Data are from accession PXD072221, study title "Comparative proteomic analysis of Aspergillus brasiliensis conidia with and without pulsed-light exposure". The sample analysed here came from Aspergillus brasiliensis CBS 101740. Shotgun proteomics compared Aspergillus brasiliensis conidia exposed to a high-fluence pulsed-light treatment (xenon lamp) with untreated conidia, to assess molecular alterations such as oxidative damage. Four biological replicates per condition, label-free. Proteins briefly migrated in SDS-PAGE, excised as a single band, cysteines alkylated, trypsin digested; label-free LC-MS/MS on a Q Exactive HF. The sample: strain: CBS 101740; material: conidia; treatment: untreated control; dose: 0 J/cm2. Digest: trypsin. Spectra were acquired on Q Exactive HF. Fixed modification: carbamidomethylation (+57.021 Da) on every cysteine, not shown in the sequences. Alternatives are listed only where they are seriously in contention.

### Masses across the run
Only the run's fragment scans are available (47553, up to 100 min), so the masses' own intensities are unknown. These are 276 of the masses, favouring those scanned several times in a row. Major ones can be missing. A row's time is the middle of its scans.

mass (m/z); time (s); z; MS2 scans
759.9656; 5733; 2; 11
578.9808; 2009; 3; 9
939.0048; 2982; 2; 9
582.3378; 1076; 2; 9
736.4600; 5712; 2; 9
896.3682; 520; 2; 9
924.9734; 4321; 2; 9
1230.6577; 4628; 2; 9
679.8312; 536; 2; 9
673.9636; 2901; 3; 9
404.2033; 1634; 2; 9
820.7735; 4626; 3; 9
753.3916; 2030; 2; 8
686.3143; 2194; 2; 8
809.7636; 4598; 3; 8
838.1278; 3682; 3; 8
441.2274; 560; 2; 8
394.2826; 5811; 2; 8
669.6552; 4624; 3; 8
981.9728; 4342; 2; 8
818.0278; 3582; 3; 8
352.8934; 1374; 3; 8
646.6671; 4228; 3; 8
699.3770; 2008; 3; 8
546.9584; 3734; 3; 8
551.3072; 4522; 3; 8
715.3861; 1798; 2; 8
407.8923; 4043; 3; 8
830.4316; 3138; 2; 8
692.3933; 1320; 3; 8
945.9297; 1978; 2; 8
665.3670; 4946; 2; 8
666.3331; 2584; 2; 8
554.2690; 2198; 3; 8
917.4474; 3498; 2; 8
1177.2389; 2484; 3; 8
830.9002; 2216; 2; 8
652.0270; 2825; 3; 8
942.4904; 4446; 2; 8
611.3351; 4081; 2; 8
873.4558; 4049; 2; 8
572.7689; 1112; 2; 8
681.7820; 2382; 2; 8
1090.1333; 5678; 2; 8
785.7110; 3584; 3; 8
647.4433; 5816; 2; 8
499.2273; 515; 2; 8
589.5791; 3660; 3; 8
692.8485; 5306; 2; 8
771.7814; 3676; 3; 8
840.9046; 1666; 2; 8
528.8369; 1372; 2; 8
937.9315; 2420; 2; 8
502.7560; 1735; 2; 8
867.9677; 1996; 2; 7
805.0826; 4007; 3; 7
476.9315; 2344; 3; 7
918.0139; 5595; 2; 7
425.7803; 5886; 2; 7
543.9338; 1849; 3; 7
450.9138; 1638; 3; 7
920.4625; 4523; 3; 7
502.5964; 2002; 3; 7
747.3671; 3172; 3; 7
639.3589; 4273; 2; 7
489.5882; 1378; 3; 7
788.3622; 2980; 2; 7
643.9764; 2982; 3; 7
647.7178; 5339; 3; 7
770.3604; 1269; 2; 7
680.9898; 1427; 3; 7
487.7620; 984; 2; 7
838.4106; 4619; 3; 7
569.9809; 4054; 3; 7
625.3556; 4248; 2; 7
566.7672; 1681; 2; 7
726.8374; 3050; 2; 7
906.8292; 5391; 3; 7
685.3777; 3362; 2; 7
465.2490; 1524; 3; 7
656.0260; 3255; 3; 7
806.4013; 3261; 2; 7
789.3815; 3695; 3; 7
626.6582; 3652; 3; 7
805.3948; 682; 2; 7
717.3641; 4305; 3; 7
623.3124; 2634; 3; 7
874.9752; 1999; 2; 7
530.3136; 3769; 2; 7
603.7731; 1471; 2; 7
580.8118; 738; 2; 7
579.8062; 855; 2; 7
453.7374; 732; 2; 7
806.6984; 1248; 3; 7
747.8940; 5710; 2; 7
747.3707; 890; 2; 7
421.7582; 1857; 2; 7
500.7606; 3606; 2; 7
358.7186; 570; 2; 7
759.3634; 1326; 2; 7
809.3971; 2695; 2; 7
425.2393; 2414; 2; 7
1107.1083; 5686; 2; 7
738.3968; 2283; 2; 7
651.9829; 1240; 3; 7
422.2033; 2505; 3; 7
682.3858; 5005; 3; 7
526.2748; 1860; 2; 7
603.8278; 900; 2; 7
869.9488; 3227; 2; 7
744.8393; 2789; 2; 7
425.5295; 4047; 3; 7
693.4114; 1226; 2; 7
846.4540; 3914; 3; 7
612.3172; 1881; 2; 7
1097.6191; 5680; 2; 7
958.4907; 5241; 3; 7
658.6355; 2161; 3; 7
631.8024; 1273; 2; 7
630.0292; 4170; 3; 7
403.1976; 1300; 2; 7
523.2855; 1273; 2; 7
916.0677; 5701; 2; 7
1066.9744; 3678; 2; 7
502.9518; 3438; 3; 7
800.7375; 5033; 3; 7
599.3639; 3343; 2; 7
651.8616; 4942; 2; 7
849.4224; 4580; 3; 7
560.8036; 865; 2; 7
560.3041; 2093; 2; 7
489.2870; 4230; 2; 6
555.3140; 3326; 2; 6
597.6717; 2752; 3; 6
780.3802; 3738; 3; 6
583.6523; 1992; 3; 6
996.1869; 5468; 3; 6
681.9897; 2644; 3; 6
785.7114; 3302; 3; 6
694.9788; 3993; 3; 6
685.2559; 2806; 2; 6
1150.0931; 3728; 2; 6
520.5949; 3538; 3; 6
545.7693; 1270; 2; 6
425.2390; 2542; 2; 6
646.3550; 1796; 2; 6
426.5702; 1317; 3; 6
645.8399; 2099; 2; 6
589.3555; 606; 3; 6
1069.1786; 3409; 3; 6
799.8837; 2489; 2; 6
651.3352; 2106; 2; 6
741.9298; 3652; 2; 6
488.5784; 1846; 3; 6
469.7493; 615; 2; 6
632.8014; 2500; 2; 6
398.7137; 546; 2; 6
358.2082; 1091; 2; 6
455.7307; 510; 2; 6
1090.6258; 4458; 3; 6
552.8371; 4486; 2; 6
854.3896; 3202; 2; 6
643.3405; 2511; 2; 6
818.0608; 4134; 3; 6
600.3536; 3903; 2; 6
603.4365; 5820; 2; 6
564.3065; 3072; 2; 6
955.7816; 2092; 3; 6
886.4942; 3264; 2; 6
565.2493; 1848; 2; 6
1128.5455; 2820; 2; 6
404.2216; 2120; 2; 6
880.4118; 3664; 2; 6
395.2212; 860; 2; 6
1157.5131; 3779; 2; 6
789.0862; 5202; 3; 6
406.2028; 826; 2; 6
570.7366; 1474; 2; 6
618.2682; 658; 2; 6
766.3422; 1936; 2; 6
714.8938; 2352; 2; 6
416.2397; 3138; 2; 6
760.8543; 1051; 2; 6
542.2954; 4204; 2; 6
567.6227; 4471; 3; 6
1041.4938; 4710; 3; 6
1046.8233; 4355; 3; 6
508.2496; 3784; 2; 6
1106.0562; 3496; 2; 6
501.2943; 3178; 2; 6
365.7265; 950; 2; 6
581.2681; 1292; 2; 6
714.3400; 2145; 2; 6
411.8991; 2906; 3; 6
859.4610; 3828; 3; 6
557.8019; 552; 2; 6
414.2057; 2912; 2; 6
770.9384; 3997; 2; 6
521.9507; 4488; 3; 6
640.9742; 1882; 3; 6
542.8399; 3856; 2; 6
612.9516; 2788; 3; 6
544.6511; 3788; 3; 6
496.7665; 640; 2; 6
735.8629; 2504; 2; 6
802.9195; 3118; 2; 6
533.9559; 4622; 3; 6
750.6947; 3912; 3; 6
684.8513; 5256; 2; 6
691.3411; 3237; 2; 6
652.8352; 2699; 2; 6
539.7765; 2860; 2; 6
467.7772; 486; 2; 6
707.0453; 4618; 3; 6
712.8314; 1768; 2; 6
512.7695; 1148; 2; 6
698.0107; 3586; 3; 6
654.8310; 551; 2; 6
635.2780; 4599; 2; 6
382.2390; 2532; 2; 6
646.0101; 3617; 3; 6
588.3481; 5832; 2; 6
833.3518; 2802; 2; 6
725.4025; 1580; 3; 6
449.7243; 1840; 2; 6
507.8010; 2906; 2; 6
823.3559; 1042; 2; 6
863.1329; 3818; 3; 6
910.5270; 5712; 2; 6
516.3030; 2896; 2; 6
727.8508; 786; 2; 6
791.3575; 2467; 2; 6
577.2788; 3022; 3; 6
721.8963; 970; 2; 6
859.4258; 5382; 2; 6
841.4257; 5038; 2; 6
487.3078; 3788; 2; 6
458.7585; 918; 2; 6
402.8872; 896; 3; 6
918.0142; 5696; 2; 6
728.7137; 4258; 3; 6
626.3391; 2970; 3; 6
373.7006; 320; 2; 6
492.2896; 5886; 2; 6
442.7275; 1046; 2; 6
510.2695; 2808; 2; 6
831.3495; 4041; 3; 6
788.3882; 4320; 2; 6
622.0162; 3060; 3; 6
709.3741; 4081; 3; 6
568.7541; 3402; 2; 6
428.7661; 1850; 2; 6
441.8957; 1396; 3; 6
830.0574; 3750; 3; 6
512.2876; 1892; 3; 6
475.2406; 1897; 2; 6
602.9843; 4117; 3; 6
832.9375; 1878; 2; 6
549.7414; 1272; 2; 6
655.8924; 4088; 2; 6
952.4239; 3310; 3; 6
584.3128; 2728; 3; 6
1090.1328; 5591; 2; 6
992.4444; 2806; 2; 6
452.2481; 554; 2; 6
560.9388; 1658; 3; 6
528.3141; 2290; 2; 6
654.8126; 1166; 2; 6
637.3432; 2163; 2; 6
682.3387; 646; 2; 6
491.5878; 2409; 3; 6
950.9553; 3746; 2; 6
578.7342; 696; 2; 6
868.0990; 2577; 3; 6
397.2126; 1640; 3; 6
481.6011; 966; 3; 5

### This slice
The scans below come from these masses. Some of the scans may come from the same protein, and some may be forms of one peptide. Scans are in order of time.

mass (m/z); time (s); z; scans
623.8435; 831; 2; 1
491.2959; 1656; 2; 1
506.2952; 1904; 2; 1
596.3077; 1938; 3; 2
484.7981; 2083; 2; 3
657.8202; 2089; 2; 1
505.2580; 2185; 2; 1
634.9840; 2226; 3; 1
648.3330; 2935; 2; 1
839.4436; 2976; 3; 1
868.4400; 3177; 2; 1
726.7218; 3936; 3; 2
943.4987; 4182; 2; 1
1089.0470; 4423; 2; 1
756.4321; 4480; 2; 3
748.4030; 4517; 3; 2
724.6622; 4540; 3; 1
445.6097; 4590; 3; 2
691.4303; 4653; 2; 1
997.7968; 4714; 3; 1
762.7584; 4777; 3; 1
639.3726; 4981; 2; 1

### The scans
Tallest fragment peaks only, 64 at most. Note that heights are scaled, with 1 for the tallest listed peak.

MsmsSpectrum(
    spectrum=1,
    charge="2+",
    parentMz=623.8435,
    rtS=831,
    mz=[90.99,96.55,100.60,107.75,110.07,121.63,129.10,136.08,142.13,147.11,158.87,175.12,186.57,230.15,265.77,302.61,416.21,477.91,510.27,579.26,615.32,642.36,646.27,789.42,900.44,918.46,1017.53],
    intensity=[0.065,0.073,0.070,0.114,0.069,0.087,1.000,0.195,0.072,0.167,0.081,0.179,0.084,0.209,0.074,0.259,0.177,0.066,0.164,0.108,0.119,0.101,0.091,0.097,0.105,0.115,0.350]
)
Explained peaks:
147.11: y1 +K
642.36: y6
789.42: y7 +F
918.46: y8 +E
1017.53: y9 +V
230.15: b2 +TK
900.44: b8
129.10: y1-H2O
615.32: p-NH3++
110.07: immonium H
Top candidate: TKVEFTGHSLK (prob. 0.99)
Protein: Vacuolar proton pump subunit B (ASPBRDRAFT_412521, A0A1L9UY17)

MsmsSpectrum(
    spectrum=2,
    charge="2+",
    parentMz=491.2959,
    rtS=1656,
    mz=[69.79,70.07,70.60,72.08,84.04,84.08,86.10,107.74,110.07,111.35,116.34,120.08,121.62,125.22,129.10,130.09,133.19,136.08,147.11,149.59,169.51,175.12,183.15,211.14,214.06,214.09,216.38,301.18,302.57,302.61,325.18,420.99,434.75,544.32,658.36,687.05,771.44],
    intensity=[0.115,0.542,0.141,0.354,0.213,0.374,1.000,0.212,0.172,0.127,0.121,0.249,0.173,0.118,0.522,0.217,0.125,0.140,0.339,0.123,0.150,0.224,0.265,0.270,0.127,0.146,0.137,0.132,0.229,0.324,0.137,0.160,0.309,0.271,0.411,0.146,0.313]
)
Explained peaks:
175.12: y1 +R
544.32: y5
658.36: y6 +N
771.44: y7 +L
434.75: y8++ +P
211.14: b2 +IP
183.15: a2
70.07: immonium P
72.08: immonium V
84.04: immonium Q-NH3
86.10: immonium L/I
Top candidate: IPLNAAVQR (prob. 0.90)
Protein: RRM domain-containing protein (ASPBRDRAFT_196115, A0A1L9UK15)

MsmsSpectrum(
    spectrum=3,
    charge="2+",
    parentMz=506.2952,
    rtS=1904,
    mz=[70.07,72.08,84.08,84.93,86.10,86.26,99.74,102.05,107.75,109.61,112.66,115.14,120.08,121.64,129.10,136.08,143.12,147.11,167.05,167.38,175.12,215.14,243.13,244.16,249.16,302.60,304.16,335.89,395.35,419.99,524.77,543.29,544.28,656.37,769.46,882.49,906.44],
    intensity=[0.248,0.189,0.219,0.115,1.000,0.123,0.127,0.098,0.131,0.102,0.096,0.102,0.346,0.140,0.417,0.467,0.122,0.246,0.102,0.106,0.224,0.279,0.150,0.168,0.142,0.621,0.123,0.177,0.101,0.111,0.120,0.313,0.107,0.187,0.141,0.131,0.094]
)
Explained peaks:
147.11: y1 +K
244.16: y2 +P
543.29: y5 +GQN
656.37: y6 +I
769.46: y7 +L
243.13: b2 +EL
129.10: y1-H2O
102.05: a1
215.14: a2
70.07: immonium P
84.08: immonium K-NH3
86.10: immonium L/I
Top candidate: ELLIGQNPK (prob. 0.99)
Protein: AB hydrolase-1 domain-containing protein (ASPBRDRAFT_29694, A0A1L9UM03)

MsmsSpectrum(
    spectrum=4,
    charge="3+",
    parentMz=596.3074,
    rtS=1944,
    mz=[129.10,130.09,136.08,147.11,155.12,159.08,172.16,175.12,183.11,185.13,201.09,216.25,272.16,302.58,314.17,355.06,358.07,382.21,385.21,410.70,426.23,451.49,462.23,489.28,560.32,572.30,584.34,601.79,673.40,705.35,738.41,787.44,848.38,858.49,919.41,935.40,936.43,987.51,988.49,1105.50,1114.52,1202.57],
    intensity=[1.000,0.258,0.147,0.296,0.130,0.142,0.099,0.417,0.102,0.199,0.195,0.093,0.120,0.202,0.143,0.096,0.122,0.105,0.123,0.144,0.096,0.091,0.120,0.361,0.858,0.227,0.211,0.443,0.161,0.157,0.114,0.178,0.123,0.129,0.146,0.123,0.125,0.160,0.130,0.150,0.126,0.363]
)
Explained peaks:
175.12: y1 +R
489.28: y4 +SVQ
560.32: y5 +A
673.40: y6 +I
787.44: y7 +N
858.49: y8 +A
987.51: y9 +E
572.30: b5
1114.52: b10
426.23: b4-H2O
272.16: internal IAS
Top candidate: TDKVQPMEANIASVQR (prob. 0.99)
Protein: Thiamine-binding protein domain-containing protein (ASPBRDRAFT_37067, A0A1L9V1Q7)

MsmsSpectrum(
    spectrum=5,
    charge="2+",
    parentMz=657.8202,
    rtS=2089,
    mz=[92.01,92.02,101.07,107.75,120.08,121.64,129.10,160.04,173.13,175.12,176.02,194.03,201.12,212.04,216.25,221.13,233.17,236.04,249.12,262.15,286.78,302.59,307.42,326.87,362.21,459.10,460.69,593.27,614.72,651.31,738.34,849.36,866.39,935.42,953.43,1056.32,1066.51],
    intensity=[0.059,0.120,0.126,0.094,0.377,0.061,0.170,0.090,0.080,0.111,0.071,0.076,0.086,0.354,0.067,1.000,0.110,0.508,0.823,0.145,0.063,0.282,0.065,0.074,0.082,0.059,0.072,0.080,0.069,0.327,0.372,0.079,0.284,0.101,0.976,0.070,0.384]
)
Explained peaks:
175.12: y1 +R
262.15: y2 +S
651.31: y5 +PYE
738.34: y6 +S
866.39: y7 +Q
953.43: y8 +S
1066.51: y9 +I
249.12: b2 +TF
362.21: b3 +I
849.36: y7-NH3
935.42: y8-H2O
221.13: a2
173.13: internal IS-CO
201.12: internal IS
101.07: immonium Q
120.08: immonium F
Top candidate: TFISQSPYESR (prob. 0.99)
Protein: Vacuolar proton pump subunit B (ASPBRDRAFT_412521, A0A1L9UY17)

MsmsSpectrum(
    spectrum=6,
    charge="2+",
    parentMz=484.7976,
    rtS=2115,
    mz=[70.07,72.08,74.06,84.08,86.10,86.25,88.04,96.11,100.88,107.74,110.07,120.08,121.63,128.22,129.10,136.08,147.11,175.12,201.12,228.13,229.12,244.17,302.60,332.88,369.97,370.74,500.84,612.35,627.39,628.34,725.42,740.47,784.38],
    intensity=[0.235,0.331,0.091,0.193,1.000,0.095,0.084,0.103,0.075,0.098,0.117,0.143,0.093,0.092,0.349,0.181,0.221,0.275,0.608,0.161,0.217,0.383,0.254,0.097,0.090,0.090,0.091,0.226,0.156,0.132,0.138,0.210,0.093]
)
Explained peaks:
147.11: y1 +K
244.17: y2 +P
627.39: y5 +NRI
740.47: y6 +L
370.74: y6++
229.12: b2 +DL
612.35: b5 +LNR
725.42: b6 +I
129.10: y1-H2O
88.04: a1
201.12: a2
228.13: internal LN
70.07: immonium P
84.08: immonium K-NH3
86.10: immonium L/I
Top candidate: DLLNRIPK (prob. 0.98)
Protein: Vacuolar proton pump subunit B (ASPBRDRAFT_412521, A0A1L9UY17)

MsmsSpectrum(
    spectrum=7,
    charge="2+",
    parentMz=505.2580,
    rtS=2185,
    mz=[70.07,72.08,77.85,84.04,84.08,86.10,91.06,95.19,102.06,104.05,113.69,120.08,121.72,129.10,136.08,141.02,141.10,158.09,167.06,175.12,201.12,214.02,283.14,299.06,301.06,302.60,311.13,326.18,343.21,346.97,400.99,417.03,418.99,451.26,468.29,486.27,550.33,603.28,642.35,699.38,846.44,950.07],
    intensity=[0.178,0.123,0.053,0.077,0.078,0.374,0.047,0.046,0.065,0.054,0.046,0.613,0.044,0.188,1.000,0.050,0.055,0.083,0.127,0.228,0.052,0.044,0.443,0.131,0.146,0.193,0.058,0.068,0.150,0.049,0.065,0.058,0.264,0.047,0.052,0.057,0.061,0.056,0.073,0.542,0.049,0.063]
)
Explained peaks:
175.12: y1 +R
343.21: y3 +PA
642.35: y6 +GIE
699.38: y7 +G
846.44: y8 +F
311.13: b2 +YF
158.09: y1-NH3
326.18: y3-NH3
283.14: a2
70.07: immonium P
84.04: immonium E-H2O
86.10: immonium L/I
120.08: immonium F
136.08: immonium Y
Top candidate: YFGGIEPAR (prob. 0.99)
Protein: IMP-specific 5'-nucleotidase 1 (ASPBRDRAFT_210144, A0A1L9U987)

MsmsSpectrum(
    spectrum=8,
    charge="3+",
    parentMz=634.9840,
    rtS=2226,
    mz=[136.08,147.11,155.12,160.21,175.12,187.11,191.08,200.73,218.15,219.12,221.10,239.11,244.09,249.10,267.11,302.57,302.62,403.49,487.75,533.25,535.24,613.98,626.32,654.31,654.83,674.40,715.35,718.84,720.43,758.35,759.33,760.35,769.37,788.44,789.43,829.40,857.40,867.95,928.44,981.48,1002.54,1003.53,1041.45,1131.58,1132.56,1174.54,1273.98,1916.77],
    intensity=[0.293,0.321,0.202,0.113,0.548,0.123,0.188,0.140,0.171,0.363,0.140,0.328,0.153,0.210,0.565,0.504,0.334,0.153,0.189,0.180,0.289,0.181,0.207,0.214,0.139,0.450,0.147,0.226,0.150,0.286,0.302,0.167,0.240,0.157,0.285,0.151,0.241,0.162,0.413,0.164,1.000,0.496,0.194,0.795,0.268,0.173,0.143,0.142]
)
Explained peaks:
147.11: y1 +K
218.15: y2 +A
487.75: y8++
758.35: b6
857.40: b7 +V
928.44: b8 +A
533.25: b9++ +H
654.31: b11++ +LE
718.84: b12++ +E
769.37: b13++ +T
760.35: b13-H2O++
Top candidate: TREQQDVAHLEETFAK at M+1 (prob. 0.99)
Protein: mRNA 3'-end-processing protein RNA14 (ASPBRDRAFT_38540, A0A1L9UWZ3)

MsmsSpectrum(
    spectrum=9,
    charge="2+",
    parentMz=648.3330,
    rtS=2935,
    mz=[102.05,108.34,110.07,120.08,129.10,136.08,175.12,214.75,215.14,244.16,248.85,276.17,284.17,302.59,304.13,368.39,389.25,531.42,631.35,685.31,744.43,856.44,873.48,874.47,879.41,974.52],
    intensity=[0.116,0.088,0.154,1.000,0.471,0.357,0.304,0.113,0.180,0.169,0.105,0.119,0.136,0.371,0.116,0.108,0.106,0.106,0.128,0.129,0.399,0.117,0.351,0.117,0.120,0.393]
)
Explained peaks:
175.12: y1 +R
276.17: y2 +T
389.25: y3 +I
631.35: y5 +QN
744.43: y6 +L
873.48: y7 +E
974.52: y8 +T
856.44: y7-NH3
304.13: b3-H2O
215.14: internal IT
102.05: immonium E
120.08: immonium F
Top candidate: SSFTELQNITR (prob. 0.99)
Protein: mRNA 3'-end-processing protein RNA14 (ASPBRDRAFT_38540, A0A1L9UWZ3)

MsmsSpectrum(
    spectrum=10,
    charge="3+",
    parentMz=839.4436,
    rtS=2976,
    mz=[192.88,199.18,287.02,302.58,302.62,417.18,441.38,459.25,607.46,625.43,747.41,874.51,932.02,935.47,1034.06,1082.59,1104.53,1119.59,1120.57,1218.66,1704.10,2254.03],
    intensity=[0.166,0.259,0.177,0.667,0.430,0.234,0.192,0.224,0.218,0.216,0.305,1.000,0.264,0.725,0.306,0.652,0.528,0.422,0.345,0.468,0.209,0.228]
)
Explained peaks:
874.51: y16++
932.02: y17++ +D
1034.06: y19++ +GF
1082.59: y20++ +P
935.47: b18-NH3++
417.18: internal PGFD
Top candidate: YSTPGFDPTAVRPIISPSQTRPK at M+1 (prob. 0.60)
Protein: mRNA 3'-end-processing protein RNA14 (ASPBRDRAFT_38540, A0A1L9UWZ3), if the peptide is right

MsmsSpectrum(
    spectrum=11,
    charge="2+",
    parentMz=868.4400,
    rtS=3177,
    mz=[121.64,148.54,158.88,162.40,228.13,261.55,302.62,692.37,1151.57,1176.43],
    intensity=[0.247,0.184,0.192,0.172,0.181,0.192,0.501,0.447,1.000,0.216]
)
Explained peaks:
692.37: y6
1151.57: y10
228.13: b3 +GLG
Top candidate: GLGAGQTPQSFPGIYRS (prob. 0.60)
Protein: mRNA 3'-end-processing protein RNA14 (ASPBRDRAFT_38540, A0A1L9UWZ3), if the peptide is right

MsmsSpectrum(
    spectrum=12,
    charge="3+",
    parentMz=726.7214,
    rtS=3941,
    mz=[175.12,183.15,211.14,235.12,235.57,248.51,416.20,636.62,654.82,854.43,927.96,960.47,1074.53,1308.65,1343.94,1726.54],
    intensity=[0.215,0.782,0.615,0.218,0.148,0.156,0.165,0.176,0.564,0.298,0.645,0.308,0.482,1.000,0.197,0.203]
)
Explained peaks:
175.12: y1 +R
1074.53: y9
1308.65: y11 +PH
654.82: y11++
854.43: y16++
927.96: y17++ +F
211.14: b2 +IP
183.15: a2
235.12: internal PH
Top candidate: IPIFSAAGLPHNEIAAQICR (prob. 0.90)
Protein: Vacuolar proton pump subunit B (ASPBRDRAFT_412521, A0A1L9UY17)

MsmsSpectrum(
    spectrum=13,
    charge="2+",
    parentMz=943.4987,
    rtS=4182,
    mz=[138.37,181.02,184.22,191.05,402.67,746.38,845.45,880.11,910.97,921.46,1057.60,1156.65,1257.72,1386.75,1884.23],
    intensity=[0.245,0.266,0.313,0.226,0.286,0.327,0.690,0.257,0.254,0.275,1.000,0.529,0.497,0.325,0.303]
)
Explained peaks:
746.38: y6
845.45: y7 +V
1057.60: y9 +LV
1156.65: y10 +V
1257.72: y11 +T
1386.75: y12 +E
Top candidate: EQLEETVLVVQNTVER (prob. 0.90)
Protein: IMP-specific 5'-nucleotidase 1 (ASPBRDRAFT_210144, A0A1L9U987)

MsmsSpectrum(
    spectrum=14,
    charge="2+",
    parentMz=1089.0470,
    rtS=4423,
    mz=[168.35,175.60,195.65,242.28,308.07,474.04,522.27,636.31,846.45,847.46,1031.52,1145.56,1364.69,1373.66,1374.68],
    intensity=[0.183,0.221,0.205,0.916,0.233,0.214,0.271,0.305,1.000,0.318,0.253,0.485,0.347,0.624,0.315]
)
Explained peaks:
522.27: y4
636.31: y5 +N
846.45: y7 +PI
1031.52: y9 +GQ
1145.56: y10 +N
1373.66: y12 +DI
Top candidate: VLAEDYLDINGQPINPYSR (prob. 0.90)
Protein: Vacuolar proton pump subunit B (ASPBRDRAFT_412521, A0A1L9UY17)

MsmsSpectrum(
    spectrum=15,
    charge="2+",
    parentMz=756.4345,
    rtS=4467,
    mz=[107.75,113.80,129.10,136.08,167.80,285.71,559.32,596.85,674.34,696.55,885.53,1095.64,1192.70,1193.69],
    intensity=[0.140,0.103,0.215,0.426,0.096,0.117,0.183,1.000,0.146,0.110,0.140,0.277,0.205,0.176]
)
Explained peaks:
559.32: y5
1095.64: y10
1192.70: y11 +P
596.85: y11++
129.10: a2
136.08: immonium Y
Top candidate: GVYPPINVLPSLSR (prob. 0.90)
Protein: Vacuolar proton pump subunit B (ASPBRDRAFT_412521, A0A1L9UY17)

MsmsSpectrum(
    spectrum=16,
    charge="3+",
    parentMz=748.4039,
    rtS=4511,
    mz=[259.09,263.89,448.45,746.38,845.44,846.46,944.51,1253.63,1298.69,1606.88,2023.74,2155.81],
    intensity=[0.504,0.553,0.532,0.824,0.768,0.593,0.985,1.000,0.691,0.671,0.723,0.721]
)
Explained peaks:
746.38: y6
845.44: y7 +V
944.51: y8 +V
1298.69: b11
1606.88: b14-H2O
259.09: internal EE
Top candidate: ISREQLEETVLVVQNTVER at M+1 (prob. 0.60)
Protein: IMP-specific 5'-nucleotidase 1 (ASPBRDRAFT_210144, A0A1L9U987), if the peptide is right

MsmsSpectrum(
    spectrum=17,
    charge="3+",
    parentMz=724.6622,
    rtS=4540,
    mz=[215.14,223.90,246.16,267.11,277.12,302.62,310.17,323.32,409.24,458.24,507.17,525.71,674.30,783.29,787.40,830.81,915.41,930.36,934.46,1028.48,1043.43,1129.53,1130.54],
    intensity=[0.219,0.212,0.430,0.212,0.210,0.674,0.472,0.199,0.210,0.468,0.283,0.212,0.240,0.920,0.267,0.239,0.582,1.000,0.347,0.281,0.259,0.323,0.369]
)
Explained peaks:
310.17: y2 +YK
409.24: y3 +V
915.41: y7
1028.48: y8 +I
1129.53: y9 +T
267.11: b2 +HE
783.29: b8
930.36: b9 +F
1043.43: b10 +I
215.14: internal IT
507.17: internal DDFE
1130.54: y9 13C
Top candidate: HEGDATGDFITIDDFEVYK (prob. 0.90)
Protein: Dienelactone hydrolase domain-containing protein (ASPBRDRAFT_135409, A0A1L9U7C7)

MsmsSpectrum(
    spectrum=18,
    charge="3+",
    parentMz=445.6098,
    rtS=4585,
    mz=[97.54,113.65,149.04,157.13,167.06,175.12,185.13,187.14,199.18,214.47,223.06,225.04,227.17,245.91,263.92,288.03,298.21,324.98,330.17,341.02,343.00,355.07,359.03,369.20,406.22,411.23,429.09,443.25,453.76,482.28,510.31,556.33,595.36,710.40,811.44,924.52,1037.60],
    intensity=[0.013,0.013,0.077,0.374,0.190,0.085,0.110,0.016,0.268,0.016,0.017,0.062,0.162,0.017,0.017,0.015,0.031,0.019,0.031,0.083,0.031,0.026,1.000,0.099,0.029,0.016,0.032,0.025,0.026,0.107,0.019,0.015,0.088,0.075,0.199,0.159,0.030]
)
Explained peaks:
175.12: y1 +R
369.20: y3 +GH
482.28: y4 +L
595.36: y5 +I
710.40: y6 +D
811.44: y7 +T
406.22: y7++
924.52: y8 +L
1037.60: y9 +L
185.13: b2 +AI
298.21: b3 +I
453.76: y8-H2O++
510.31: y9-H2O++
157.13: a2
330.17: internal LTD
443.25: internal LLTD
Top candidate: AIILLTDILGHR (prob. 0.99)
Protein: Dienelactone hydrolase domain-containing protein (ASPBRDRAFT_135409, A0A1L9U7C7)

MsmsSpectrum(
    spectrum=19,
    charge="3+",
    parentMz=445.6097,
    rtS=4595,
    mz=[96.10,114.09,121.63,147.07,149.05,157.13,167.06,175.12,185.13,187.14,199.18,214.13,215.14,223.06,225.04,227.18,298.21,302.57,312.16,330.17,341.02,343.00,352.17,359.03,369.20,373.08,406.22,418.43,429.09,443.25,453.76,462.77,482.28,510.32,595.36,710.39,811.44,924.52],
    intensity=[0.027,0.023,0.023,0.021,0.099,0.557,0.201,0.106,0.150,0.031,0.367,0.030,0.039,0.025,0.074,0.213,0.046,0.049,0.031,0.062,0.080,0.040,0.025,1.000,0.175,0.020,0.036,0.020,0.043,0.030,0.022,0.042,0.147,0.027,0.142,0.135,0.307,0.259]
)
Same precursor as scan 18 and at about the same time. Shared peaks include that scan's y1, y3, y4, y5, y6, y7, y7++ and y8.
Explained peaks:
175.12: y1 +R
369.20: y3 +GH
482.28: y4 +L
595.36: y5 +I
710.39: y6 +D
811.44: y7 +T
406.22: y7++
924.52: y8 +L
462.77: y8++
185.13: b2 +AI
298.21: b3 +I
352.17: y3-NH3
453.76: y8-H2O++
157.13: a2
187.14: internal LT-CO
199.18: internal II-CO
215.14: internal LT
227.18: internal II
312.16: internal LTD-H2O
330.17: internal LTD
443.25: internal LLTD
Top candidate: AIILLTDILGHR (prob. 0.99)
Protein: Dienelactone hydrolase domain-containing protein (ASPBRDRAFT_135409, A0A1L9U7C7)

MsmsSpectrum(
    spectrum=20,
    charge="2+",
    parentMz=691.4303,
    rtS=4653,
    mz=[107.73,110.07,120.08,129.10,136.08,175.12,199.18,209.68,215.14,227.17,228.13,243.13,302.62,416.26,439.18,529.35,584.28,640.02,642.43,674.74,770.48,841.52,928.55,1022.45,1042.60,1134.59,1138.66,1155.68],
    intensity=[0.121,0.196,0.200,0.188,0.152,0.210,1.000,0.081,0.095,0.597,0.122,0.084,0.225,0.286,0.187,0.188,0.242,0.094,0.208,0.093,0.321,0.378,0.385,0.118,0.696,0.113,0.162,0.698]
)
Explained peaks:
175.12: y1 +R
416.26: y4 +GLA
529.35: y5 +L
642.43: y6 +L
770.48: y7 +Q
841.52: y8 +A
928.55: y9 +S
1042.60: y10 +N
1155.68: y11 +L
227.17: b2 +LI
1138.66: y11-NH3
199.18: a2
228.13: internal LN
Top candidate: LILNSAQLLGLAR (prob. 0.99)
Protein: IMP-specific 5'-nucleotidase 1 (ASPBRDRAFT_210144, A0A1L9U987)

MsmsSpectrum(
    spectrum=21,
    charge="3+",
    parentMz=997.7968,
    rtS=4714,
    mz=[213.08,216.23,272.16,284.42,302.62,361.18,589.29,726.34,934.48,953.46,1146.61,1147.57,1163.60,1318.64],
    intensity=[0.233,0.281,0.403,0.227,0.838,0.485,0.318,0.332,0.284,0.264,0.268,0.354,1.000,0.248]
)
Explained peaks:
361.18: y3 +GER
589.29: y5 +LD
726.34: y6 +H
953.46: y8 +NI
1163.60: y10 +PI
272.16: b3 +SAL
1146.61: y10-NH3
Top candidate: SALAQEEAEEFSGEFSDPINIHLDGER at M+1 (prob. 0.60)
Protein: Ras-related protein Rab7 (ASPBRDRAFT_133696, A0A1L9U945), if the peptide is right

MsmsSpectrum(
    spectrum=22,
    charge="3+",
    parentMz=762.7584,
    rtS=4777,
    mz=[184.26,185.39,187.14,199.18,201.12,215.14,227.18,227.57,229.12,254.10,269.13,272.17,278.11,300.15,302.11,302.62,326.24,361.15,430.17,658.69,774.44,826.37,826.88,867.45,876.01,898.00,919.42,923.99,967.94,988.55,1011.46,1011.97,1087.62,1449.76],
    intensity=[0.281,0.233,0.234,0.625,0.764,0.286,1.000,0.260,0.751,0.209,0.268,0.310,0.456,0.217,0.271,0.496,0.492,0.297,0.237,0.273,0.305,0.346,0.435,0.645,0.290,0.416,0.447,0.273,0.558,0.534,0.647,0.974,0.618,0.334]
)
Explained peaks:
272.17: y2 +PR
988.55: y8
1087.62: y9 +V
898.00: y17++
278.11: b2 +YN
361.15: b3-H2O
Top candidate: YNTIGGINGPLVVLDNVKFPR (prob. 0.90)
Protein: Vacuolar proton pump subunit B (ASPBRDRAFT_412521, A0A1L9UY17)

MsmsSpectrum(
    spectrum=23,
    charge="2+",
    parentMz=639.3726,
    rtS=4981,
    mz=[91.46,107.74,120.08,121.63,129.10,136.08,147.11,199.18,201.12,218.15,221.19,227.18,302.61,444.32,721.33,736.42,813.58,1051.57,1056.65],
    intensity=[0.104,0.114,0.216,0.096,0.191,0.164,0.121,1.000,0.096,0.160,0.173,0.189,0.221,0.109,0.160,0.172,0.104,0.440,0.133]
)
Explained peaks:
147.11: y1 +K
218.15: y2 +A
444.32: y4 +LI
736.42: y6 +YE
1051.57: y9 +DSL
227.18: b2 +LL
129.10: y1-H2O
201.12: y2-NH3
199.18: a2
136.08: immonium Y
Top candidate: LLDSLYELIAK (prob. 0.99)
Protein: mRNA 3'-end-processing protein RNA14 (ASPBRDRAFT_38540, A0A1L9UWZ3)

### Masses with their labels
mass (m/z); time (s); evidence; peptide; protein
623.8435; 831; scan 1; TKVEFTGHSLK; Vacuolar proton pump subunit B (A0A1L9UY17)
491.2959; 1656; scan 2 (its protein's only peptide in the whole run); IPLNAAVQR; RRM domain-containing protein (A0A1L9UK15) (rests on one peptide)
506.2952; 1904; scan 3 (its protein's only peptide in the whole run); ELLIGQNPK; AB hydrolase-1 domain-containing protein (A0A1L9UM03) (rests on one peptide)
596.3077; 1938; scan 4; TDKVQPMEANIASVQR; Thiamine-binding protein domain-containing protein (A0A1L9V1Q7)
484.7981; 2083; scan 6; DLLNRIPK; Vacuolar proton pump subunit B (A0A1L9UY17)
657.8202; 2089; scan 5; TFISQSPYESR; Vacuolar proton pump subunit B (A0A1L9UY17)
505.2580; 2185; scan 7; YFGGIEPAR; IMP-specific 5'-nucleotidase 1 (A0A1L9U987)
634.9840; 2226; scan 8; TREQQDVAHLEETFAK at M+1; mRNA 3'-end-processing protein RNA14 (A0A1L9UWZ3)
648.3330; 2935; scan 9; SSFTELQNITR; mRNA 3'-end-processing protein RNA14 (A0A1L9UWZ3)
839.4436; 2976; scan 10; YSTPGFDPTAVRPIISPSQTRPK at M+1 (uncertain); mRNA 3'-end-processing protein RNA14 (A0A1L9UWZ3), if the peptide is right
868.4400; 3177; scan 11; GLGAGQTPQSFPGIYRS (uncertain); mRNA 3'-end-processing protein RNA14 (A0A1L9UWZ3), if the peptide is right
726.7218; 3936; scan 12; IPIFSAAGLPHNEIAAQICR; Vacuolar proton pump subunit B (A0A1L9UY17)
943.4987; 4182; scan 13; EQLEETVLVVQNTVER; IMP-specific 5'-nucleotidase 1 (A0A1L9U987)
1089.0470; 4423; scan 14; VLAEDYLDINGQPINPYSR; Vacuolar proton pump subunit B (A0A1L9UY17)
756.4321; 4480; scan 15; GVYPPINVLPSLSR; Vacuolar proton pump subunit B (A0A1L9UY17)
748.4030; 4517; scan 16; ISREQLEETVLVVQNTVER at M+1 (uncertain); IMP-specific 5'-nucleotidase 1 (A0A1L9U987), if the peptide is right
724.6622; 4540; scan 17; HEGDATGDFITIDDFEVYK; Dienelactone hydrolase domain-containing protein (A0A1L9U7C7)
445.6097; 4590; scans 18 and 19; AIILLTDILGHR; Dienelactone hydrolase domain-containing protein (A0A1L9U7C7)
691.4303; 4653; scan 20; LILNSAQLLGLAR; IMP-specific 5'-nucleotidase 1 (A0A1L9U987)
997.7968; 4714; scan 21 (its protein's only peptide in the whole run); SALAQEEAEEFSGEFSDPINIHLDGER at M+1 (uncertain); Ras-related protein Rab7 (A0A1L9U945), if the peptide is right (rests on one peptide)
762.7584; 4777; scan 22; YNTIGGINGPLVVLDNVKFPR; Vacuolar proton pump subunit B (A0A1L9UY17)
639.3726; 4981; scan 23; LLDSLYELIAK; mRNA 3'-end-processing protein RNA14 (A0A1L9UWZ3)

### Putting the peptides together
- Scans 1, 5, 6, 12, 14, 15 and 22: 7 peptides of Vacuolar proton pump subunit B (ASPBRDRAFT_412521, A0A1L9UY17). These scans cover residues 19-39, 82-92, 117-135, 161-180, 360-373, 434-444 and 463-470 of its 508 residues.
- Scans 7, 13 and 20: 3 peptides of IMP-specific 5'-nucleotidase 1 (ASPBRDRAFT_210144, A0A1L9U987). These scans cover residues 131-143, 310-325 and 360-368 of its 418 residues. Scan 16 may belong here too.
- Scans 8, 9 and 23: 3 peptides of mRNA 3'-end-processing protein RNA14 (ASPBRDRAFT_38540, A0A1L9UWZ3). These scans cover residues 463-473, 611-621 and 624-639 of its 1020 residues. Scans 10 and 11 may belong here too.
- Scans 17, 18 and 19: 2 peptides of Dienelactone hydrolase domain-containing protein (ASPBRDRAFT_135409, A0A1L9U7C7). These scans cover residues 16-34 and 45-56 of its 255 residues.